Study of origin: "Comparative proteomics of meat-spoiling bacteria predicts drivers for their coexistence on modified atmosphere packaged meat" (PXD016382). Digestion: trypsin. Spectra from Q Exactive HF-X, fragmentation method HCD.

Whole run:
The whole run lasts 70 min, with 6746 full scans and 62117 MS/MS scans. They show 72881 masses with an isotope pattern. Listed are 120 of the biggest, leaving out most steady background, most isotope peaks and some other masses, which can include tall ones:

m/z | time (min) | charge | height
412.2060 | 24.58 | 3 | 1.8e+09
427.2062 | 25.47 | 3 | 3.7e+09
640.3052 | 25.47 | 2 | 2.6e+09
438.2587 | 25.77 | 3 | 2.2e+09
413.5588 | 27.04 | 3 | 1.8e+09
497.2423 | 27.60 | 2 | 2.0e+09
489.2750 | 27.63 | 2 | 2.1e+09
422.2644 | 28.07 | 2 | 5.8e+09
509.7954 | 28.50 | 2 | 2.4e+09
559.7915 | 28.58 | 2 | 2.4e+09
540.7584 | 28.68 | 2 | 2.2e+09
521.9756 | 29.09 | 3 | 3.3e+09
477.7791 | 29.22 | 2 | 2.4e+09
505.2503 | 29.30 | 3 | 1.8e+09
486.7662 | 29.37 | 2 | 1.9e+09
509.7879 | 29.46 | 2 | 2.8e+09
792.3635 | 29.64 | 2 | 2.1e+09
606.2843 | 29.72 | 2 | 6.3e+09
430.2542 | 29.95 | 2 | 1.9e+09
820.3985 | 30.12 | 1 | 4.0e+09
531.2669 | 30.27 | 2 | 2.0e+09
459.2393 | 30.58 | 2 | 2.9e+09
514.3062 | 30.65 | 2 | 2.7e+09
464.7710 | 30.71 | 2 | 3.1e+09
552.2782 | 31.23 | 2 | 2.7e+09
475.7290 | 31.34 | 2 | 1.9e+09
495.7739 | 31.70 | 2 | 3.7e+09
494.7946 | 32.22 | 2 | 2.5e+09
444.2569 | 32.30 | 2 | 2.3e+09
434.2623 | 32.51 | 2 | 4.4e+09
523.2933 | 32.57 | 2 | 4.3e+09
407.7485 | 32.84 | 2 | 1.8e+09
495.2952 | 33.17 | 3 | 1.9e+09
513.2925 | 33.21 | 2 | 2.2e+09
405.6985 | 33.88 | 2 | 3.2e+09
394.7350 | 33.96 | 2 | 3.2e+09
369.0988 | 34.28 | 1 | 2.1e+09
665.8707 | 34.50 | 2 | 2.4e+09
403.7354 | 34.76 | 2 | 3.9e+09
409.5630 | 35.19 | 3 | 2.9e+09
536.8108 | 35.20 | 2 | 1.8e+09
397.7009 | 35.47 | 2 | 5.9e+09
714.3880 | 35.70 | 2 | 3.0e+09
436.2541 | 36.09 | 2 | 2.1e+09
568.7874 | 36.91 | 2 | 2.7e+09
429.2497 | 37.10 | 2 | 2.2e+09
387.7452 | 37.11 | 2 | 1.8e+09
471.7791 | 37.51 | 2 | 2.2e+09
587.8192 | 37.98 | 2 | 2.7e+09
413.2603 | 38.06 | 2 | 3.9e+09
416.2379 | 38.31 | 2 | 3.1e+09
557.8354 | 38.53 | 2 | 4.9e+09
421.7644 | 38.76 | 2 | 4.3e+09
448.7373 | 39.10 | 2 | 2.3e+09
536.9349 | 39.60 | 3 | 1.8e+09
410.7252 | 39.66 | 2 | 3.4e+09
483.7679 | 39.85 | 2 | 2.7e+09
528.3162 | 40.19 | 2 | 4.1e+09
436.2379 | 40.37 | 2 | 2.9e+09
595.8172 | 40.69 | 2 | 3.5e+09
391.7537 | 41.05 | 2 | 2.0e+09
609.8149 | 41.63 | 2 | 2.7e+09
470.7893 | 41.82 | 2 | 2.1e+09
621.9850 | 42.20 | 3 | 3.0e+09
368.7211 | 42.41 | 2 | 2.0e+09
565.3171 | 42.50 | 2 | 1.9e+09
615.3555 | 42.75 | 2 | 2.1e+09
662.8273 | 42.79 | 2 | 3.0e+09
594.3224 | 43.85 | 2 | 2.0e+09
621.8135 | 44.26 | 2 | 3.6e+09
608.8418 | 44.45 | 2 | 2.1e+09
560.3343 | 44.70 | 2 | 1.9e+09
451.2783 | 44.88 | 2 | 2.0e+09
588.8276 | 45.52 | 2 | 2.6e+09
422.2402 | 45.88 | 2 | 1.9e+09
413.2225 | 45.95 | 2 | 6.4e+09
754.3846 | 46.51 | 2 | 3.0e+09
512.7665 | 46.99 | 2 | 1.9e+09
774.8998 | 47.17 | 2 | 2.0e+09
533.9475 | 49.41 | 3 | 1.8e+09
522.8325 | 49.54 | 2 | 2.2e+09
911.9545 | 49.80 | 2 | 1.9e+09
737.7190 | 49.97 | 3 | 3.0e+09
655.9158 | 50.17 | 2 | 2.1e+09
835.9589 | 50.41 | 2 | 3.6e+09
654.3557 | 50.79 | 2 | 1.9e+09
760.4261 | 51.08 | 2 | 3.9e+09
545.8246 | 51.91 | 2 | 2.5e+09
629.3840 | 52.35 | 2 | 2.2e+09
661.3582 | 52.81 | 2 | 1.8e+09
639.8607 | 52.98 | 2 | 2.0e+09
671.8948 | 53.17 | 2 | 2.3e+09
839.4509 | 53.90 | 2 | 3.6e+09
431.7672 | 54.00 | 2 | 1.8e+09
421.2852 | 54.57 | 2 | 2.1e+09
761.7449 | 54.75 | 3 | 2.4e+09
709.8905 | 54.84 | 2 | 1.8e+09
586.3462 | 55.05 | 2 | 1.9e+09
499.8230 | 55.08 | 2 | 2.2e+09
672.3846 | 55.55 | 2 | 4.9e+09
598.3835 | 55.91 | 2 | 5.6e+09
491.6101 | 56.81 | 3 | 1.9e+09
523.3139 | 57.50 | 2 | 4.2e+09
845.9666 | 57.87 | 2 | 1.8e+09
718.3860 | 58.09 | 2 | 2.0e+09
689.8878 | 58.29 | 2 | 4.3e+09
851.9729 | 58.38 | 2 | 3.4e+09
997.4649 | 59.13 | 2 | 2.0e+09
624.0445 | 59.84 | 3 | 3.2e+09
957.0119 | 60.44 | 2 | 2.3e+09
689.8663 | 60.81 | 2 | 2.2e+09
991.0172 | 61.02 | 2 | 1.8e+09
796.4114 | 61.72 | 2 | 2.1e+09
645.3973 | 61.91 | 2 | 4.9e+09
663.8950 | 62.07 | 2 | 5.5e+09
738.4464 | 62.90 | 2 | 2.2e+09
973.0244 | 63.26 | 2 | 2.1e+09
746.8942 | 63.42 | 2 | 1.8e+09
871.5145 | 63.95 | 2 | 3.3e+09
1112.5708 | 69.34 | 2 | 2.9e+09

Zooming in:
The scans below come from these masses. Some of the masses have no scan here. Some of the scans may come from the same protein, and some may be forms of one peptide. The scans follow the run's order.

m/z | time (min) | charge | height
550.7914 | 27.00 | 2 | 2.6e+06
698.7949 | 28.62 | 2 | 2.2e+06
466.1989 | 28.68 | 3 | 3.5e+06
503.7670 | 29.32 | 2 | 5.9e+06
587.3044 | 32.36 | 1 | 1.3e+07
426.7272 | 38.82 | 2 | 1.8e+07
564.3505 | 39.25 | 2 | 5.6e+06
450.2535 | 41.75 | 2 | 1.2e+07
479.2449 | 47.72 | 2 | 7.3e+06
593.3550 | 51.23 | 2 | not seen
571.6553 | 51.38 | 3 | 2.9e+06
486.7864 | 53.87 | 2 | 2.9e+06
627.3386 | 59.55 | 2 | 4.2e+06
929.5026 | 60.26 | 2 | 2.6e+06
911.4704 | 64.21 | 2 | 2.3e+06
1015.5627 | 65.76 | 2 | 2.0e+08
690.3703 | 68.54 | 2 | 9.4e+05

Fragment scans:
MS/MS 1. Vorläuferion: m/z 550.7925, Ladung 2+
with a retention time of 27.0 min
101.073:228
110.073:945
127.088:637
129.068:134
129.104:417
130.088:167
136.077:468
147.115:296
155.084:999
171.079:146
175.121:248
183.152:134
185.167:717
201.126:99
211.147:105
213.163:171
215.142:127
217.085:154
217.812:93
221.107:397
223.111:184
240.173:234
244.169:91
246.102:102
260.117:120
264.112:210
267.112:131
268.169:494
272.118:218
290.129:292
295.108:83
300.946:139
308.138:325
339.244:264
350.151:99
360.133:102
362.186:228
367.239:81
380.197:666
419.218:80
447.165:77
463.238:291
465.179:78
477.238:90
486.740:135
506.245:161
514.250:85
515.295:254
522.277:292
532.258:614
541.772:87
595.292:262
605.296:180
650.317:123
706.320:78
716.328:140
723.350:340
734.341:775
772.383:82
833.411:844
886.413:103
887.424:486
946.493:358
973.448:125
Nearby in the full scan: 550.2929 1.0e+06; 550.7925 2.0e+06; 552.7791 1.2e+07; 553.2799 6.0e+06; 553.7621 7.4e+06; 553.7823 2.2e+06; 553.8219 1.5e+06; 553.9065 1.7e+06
Rank 1: GPLVEQNSEK
Est. probability: 99%
Other candidates: none close
Identified fragments: imm(Q) 101.073, a2 127.088, y1-H2O 129.104, y1-NH3 130.088, y1 147.115, b2 155.084, a3 240.173, b3 268.169, a4 339.244, b4 367.239, y4 477.238, y9++ 522.277, y5 605.296, y6-H2O 716.328, y6 734.341, y7 833.411, y8 946.493
Likely co-fragmented peptide: GASYQEQYR (2+), giving b2 129.068, y1 175.121, y4 595.292, y5 723.350, y6 886.413, y7 973.448

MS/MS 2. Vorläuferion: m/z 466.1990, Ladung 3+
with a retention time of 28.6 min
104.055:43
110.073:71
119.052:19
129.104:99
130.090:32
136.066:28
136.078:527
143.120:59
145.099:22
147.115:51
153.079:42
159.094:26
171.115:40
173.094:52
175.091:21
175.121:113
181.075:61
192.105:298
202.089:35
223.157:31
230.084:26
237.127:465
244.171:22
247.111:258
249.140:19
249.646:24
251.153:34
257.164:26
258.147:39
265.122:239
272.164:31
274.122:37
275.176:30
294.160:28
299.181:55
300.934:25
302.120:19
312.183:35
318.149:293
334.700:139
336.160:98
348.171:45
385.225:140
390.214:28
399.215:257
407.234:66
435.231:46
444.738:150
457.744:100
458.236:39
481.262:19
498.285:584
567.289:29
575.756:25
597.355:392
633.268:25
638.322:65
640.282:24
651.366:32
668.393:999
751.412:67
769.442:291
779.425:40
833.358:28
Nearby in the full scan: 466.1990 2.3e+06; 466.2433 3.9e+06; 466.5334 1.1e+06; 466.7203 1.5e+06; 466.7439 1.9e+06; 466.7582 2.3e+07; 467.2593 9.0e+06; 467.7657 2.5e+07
Rank 1: MDWEDNKNC[Carbamidomethyl]GK
Est. probability: 90%
Other candidates: none close
Identified fragments: imm(M) 104.055, y1 147.115, imm(W) 159.094, y9++ 575.756, y10++ 633.268

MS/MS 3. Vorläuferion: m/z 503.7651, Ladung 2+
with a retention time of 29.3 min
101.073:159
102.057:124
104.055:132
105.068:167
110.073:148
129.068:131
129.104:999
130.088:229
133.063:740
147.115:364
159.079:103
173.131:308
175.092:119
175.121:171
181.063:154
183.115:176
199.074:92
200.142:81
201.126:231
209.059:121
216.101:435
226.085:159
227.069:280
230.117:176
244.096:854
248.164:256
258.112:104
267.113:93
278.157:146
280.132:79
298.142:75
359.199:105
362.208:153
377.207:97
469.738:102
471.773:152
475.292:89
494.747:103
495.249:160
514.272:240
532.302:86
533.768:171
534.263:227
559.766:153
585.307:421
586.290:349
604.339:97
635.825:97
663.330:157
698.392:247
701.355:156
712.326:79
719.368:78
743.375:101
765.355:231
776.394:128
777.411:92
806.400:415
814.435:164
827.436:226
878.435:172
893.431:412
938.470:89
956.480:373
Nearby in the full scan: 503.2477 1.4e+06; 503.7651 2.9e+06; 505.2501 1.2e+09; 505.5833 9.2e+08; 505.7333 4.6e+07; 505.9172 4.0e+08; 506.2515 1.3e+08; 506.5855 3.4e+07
Rank 1: LSSDELSQK
Est. probability: 99%
Other candidates: none close
Identified fragments: imm(Q) 101.073, imm(E) 102.057, y1-H2O 129.104, y1-NH3 130.088, y1 147.115, a2 173.131, b2-H2O 183.115, b2 201.126, y3 362.208, y4 475.292, precursor-NH3++ 495.249, y5 604.339, y6-H2O 701.355, y6 719.368, y7 806.400, y8 893.431

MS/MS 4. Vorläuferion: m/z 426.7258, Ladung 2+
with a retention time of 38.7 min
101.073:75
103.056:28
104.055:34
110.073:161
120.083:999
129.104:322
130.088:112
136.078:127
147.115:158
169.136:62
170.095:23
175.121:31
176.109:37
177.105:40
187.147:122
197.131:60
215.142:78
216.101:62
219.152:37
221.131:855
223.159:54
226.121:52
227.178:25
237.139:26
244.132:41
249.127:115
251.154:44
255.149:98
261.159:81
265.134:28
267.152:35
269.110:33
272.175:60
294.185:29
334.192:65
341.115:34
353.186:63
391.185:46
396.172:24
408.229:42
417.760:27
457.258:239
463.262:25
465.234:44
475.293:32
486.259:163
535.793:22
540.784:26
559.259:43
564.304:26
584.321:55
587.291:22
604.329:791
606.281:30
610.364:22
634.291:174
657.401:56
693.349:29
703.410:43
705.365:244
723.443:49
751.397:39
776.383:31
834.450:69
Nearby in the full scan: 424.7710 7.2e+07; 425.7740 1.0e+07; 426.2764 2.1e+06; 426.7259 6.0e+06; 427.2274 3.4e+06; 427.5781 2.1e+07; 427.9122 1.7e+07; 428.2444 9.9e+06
Rank 1: TFFGQPR
Est. probability: 98%
Other candidates: none close
Identified fragments: imm(Q) 101.073, imm(F) 120.083, y1 175.121, a2 221.131, int. QP 226.121, b2 249.127, y2-NH3 255.149, y2 272.175, y4 457.258, y5 604.329, y6 751.397

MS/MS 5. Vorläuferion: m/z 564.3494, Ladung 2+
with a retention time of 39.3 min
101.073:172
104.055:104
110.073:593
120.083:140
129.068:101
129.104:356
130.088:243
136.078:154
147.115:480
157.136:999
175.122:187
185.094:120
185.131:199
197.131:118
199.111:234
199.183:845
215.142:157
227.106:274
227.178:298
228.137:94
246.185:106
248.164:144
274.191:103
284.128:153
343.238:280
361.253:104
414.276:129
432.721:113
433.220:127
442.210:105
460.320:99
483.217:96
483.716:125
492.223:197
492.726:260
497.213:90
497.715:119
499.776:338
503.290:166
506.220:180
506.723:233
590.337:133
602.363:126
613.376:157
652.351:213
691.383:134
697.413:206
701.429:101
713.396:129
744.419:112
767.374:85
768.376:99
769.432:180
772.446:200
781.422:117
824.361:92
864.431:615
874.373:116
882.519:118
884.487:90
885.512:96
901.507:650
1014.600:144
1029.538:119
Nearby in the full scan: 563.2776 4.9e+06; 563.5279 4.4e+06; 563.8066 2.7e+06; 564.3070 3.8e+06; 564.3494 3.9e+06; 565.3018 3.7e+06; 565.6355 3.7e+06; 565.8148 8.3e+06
Rank 1: ILNNNVVITK
Est. probability: 99%
Other candidates: none close
Identified fragments: y1-H2O 129.104, y1-NH3 130.088, y1 147.115, a2 199.183, b2 227.178, y2 248.164, y3-H2O 343.238, y3 361.253, int. NNNV 442.210, y4 460.320, y8-NH3 884.487, y9 1014.600
Likely co-fragmented peptide: TRLEIMQQTSVTQR (3+), giving y1 175.122, y5 590.337, b5 613.376, y6 691.383, b6 744.419

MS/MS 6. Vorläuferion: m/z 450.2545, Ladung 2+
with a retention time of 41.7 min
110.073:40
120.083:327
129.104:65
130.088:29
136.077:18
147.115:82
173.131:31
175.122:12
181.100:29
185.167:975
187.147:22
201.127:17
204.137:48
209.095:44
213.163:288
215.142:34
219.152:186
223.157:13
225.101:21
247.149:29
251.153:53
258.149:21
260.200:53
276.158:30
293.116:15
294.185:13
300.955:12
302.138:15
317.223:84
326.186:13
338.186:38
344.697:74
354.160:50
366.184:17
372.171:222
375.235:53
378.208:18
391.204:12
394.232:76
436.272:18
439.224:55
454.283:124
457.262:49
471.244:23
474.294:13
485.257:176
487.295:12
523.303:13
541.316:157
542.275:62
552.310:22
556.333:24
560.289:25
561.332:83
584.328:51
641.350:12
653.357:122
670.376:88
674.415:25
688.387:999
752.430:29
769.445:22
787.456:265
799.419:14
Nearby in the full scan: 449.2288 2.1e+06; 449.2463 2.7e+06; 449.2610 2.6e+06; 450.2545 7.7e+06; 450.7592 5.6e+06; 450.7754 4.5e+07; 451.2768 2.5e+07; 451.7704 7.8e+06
Rank 1: FVTLYEK
Est. probability: 99%
Other candidates: none close
Identified fragments: imm(F) 120.083, y1-H2O 129.104, y1-NH3 130.088, imm(Y) 136.077, y1 147.115, a2 219.152, b2 247.149, y2-H2O 258.149, y2 276.158, y3 439.224, y4 552.310, y5 653.357, y6 752.430

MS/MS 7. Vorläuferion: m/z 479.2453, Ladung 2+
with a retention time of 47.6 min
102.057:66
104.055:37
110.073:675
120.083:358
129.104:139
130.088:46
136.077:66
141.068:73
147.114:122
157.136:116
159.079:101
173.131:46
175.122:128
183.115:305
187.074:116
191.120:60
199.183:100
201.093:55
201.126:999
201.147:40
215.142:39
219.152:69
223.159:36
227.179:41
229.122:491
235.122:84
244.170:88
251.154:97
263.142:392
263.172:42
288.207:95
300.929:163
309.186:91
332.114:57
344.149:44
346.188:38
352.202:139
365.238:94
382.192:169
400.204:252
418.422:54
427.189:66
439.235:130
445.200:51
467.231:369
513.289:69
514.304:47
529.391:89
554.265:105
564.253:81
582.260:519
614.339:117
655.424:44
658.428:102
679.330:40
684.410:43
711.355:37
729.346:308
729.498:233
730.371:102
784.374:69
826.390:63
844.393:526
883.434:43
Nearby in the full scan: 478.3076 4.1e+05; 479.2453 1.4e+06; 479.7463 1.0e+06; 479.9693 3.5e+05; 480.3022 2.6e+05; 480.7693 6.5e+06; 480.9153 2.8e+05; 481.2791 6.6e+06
Rank 1: LDDIYYR
Est. probability: 35%
Other candidates: none close
Identified fragments: imm(Y) 136.077, y1 175.122, a2 201.126, b2 229.122, b3 344.149, y4 614.339, y5-H2O 711.355, y6-H2O 826.390, y6 844.393

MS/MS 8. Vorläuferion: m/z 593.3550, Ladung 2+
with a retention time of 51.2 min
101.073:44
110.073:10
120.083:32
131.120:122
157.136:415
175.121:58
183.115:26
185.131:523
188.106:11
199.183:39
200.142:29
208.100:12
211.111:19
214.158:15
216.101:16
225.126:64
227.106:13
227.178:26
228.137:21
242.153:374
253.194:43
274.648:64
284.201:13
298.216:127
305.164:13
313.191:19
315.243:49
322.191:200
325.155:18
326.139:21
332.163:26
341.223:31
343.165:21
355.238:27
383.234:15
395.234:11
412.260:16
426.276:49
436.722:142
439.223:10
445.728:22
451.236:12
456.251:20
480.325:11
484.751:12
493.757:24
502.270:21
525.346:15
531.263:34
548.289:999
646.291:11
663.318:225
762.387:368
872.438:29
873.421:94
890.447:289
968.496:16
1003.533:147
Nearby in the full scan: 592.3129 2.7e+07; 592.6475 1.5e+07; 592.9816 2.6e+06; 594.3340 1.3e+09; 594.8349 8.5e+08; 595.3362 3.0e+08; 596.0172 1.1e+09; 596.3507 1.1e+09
Rank 1: unassigned

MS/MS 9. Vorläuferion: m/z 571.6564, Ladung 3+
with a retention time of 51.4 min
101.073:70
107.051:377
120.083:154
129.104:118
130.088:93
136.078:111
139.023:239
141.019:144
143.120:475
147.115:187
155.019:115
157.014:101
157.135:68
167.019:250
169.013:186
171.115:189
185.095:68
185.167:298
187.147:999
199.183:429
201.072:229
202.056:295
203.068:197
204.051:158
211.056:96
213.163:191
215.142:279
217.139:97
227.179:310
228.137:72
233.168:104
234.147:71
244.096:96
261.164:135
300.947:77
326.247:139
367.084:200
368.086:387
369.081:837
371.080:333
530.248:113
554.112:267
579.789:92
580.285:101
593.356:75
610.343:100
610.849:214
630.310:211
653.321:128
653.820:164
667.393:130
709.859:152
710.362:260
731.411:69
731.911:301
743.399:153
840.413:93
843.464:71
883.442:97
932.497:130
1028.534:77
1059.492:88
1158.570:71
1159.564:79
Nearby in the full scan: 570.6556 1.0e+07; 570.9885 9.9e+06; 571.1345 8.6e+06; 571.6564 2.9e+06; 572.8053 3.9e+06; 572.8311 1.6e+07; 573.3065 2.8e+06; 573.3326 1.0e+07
Rank 1: unidentified

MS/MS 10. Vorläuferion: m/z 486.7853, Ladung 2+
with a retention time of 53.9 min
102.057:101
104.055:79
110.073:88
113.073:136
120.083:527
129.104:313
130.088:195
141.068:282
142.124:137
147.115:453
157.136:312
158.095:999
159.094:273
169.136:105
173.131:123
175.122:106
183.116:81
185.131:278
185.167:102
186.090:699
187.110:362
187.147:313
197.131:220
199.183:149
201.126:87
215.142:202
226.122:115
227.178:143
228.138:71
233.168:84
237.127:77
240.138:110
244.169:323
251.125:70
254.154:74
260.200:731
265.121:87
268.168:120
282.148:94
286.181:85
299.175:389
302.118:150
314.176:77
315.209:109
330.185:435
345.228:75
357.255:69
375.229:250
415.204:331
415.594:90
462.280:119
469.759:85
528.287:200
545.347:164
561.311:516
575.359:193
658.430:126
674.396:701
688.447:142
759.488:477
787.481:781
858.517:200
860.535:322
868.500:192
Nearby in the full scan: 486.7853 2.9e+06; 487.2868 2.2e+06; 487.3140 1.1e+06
Rank 1: NALLWDIK
Est. probability: 99%
Other candidates: none close
Identified fragments: y1-H2O 129.104, y1-NH3 130.088, y1 147.115, int. AL-CO 157.136, a2 158.095, imm(W) 159.094, int. AL 185.131, b2 186.090, int. LL-CO 199.183, int. LL 227.178, y2 260.200, b3-NH3 282.148, b3 299.175, int. WD 302.118, y3 375.229, int. LWD 415.204, int. LLWD 528.287, y4 561.311, y5 674.396, y6 787.481, y7 858.517

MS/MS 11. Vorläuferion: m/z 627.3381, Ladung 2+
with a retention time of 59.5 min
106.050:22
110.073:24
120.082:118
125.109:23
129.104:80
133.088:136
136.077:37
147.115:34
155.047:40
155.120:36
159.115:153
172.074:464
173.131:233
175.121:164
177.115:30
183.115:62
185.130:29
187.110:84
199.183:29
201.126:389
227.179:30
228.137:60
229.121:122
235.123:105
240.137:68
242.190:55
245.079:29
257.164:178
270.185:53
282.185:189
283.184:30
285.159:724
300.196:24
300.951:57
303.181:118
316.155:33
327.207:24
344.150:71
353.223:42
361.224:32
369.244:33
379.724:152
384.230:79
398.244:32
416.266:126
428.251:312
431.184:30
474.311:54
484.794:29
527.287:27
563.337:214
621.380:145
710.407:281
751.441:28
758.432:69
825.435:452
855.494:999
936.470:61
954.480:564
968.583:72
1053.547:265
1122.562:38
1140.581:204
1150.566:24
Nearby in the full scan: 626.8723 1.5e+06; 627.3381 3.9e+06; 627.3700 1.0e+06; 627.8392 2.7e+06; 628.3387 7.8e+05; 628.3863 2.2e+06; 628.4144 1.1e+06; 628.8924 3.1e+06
Rank 1: LSVEDFFIQR
Est. probability: 99%
Other candidates: none close
Identified fragments: imm(F) 120.082, int. SV-CO 159.115, a2 173.131, y1 175.121, b2-H2O 183.115, int. SV 187.110, b2 201.126, int. VE 229.121, int. ED 245.079, b3-H2O 282.185, b3 300.196, y2 303.181, int. SVE 316.155, int. VED 344.150, y3 416.266, int. SVED 431.184, y4 563.337, y5 710.407, y6 825.435, y7-H2O 936.470, y7 954.480, y8 1053.547, y9-H2O 1122.562, y9 1140.581

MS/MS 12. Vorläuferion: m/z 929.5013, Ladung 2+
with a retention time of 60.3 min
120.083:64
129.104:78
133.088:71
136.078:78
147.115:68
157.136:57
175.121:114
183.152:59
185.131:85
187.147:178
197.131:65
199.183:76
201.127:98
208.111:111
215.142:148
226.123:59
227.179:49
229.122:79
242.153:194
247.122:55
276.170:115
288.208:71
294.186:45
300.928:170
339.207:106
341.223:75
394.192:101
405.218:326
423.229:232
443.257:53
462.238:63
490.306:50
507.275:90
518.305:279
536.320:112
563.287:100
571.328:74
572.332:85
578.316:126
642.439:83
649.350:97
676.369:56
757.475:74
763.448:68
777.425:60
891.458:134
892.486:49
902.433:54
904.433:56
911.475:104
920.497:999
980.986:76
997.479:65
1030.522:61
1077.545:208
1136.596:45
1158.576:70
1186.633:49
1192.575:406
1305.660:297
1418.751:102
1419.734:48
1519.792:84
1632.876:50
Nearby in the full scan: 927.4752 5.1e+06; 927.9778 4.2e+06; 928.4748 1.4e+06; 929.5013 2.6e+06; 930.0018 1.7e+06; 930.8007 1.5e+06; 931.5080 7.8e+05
Rank 1: QPITLIDWNTLTGETR
Est. probability: 99%
Other candidates: none close
Identified fragments: y1 175.121, int. IT-CO 187.147, int. IT-H2O 197.131, int. LI-CO 199.183, int. ID-CO 201.127, b2-H2O 208.111, int. IT 215.142, b2 226.123, int. LI 227.179, int. ID 229.122, y2 276.170, b3 339.207, y3 405.218, b4-NH3 423.229, int. TLID 443.257, y4 462.238, b5-NH3 536.320, y5 563.287, y6 676.369, b7-H2O 763.448, y7 777.425, y8 891.458, precursor-H2O++ 920.497, y9 1077.545, y10 1192.575, y11 1305.660, y12 1418.751, y13 1519.792, y14 1632.876

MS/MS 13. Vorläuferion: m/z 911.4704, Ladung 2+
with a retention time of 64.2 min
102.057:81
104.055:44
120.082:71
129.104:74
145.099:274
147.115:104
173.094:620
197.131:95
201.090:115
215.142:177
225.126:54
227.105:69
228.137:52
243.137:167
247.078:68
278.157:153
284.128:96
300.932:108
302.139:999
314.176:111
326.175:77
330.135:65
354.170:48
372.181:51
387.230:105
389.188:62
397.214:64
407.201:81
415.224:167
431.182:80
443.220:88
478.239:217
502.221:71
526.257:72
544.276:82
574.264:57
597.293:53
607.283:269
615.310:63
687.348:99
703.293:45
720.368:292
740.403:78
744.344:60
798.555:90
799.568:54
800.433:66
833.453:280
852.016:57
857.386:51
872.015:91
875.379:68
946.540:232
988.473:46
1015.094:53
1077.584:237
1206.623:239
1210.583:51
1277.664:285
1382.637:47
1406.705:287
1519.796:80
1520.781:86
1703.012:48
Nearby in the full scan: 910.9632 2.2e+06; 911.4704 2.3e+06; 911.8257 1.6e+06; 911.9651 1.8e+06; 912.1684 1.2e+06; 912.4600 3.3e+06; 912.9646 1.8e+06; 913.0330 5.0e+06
Rank 1: unassigned

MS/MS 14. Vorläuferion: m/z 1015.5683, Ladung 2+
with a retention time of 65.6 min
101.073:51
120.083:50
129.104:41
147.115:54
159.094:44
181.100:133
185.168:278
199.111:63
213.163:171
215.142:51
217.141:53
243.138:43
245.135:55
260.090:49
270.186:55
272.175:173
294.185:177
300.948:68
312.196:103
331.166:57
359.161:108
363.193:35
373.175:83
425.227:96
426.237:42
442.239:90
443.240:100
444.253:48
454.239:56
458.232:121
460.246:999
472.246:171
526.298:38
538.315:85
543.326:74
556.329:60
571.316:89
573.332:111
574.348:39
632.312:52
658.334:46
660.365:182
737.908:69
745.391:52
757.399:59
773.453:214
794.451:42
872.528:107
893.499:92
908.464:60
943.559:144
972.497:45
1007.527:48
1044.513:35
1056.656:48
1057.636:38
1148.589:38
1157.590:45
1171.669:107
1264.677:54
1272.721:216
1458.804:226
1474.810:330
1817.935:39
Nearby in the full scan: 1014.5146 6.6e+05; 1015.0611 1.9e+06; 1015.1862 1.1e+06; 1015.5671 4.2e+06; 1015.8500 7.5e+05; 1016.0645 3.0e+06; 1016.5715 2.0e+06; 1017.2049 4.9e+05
Rank 1: MLPTLPIGSIVYLADGNQK
Est. probability: 99%
Other candidates: none close
Identified fragments: imm(Q) 101.073, y1-H2O 129.104, y1 147.115, a2 217.141, b2 245.135, b4-H2O 425.227, b4 443.240, b5-H2O 538.315, b5 556.329, y6 632.312, y14++ 737.908, y7 745.391, y15++ 794.451, y17++ 893.499, y8 908.464, y9 1007.527, y12 1264.677, y14 1474.810
Likely co-fragmented peptide: VIGSDVWTDLAVLSIPSEK (2+), giving b2 213.163, b3 270.186, y3 363.193, y4 460.246, b5 472.246, b6 571.316, y5 573.332, y6 660.365, b7 757.399, y7 773.453, y9 943.559, y11 1171.669, y12 1272.721, y13 1458.804

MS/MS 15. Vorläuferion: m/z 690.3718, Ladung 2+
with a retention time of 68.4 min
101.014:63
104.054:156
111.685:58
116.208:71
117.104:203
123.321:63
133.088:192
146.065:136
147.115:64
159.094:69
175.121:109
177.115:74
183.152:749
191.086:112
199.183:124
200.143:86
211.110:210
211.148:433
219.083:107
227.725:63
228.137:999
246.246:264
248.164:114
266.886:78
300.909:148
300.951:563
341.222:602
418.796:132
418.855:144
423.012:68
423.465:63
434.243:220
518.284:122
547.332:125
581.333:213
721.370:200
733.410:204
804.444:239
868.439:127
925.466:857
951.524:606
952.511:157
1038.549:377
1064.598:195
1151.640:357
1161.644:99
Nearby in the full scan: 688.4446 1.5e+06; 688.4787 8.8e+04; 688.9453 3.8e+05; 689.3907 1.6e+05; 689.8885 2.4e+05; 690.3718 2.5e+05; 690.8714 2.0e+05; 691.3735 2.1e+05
Rank 1: MSPIFAWLWTK
Est. probability: 99%
Other candidates: none close
Identified fragments: imm(M) 104.054, y1 147.115, imm(W) 159.094, a2 191.086, b2 219.083, y2 248.164, y3 434.243, int. IFAW 518.284, y4 547.332, y9++ 581.333, y5 733.410, y6 804.444, y7 951.524, y8 1064.598, y9 1161.644

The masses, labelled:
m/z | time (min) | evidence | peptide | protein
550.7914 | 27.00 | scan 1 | GPLVEQNSEK | DUF4176 domain-containing protein (A0A7Z8D1M2)
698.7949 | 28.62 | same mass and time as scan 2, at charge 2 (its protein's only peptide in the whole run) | MDWEDNKNC[Carbamidomethyl]GK | Diacylglycerol kinase family protein (A0AAW8R868) (rests on one peptide)
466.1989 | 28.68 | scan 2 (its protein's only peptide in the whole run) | MDWEDNKNC[Carbamidomethyl]GK | Diacylglycerol kinase family protein (A0AAW8R868) (rests on one peptide)
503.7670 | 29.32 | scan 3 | LSSDELSQK | PRD domain-containing protein (A0AAW8R927)
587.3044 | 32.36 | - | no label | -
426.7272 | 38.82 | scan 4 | TFFGQPR | Di-/tripeptide transporter (A0AAW8R913)
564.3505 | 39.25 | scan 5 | ILNNNVVITK | PRD domain-containing protein (A0AAW8R927)
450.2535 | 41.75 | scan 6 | FVTLYEK | DUF4176 domain-containing protein (A0A7Z8D1M2)
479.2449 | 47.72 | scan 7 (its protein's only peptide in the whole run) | LDDIYYR (only a guess) | Uncharacterized protein (A0A2X0S5M4), if the peptide is right (rests on one peptide)
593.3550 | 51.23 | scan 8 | no label | -
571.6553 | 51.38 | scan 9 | no label | -
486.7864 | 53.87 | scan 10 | NALLWDIK | PRD domain-containing protein (A0AAW8R927)
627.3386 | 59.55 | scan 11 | LSVEDFFIQR | HTH araC/xylS-type domain-containing protein (A0A7Z8D2A5)
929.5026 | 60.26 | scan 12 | QPITLIDWNTLTGETR | HTH araC/xylS-type domain-containing protein (A0A7Z8D2A5)
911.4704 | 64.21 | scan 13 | no label | -
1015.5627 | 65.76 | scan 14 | MLPTLPIGSIVYLADGNQK | DUF4176 domain-containing protein (A0A7Z8D1M2)
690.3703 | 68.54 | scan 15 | MSPIFAWLWTK | Di-/tripeptide transporter (A0AAW8R913)

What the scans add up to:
- Scans 1, 6 and 14: 3 peptides of DUF4176 domain-containing protein (CKN69_01105, A0A7Z8D1M2). These scans cover residues 1-19, 26-35 and 78-84 of its 110 residues.
- Scans 3, 5 and 10: 3 peptides of PRD domain-containing protein (MX635_07070, A0AAW8R927). These scans cover residues 6-15, 50-58 and 116-123 of its 280 residues.
- Scans 4 and 15: 2 peptides of Di-/tripeptide transporter (MX635_05440, A0AAW8R913). These scans cover residues 6-12 and 338-348 of its 486 residues.
- Scans 11 and 12: 2 peptides of HTH araC/xylS-type domain-containing protein (CKN69_03295, A0A7Z8D2A5). These scans cover residues 557-572 and 677-686 of its 779 residues.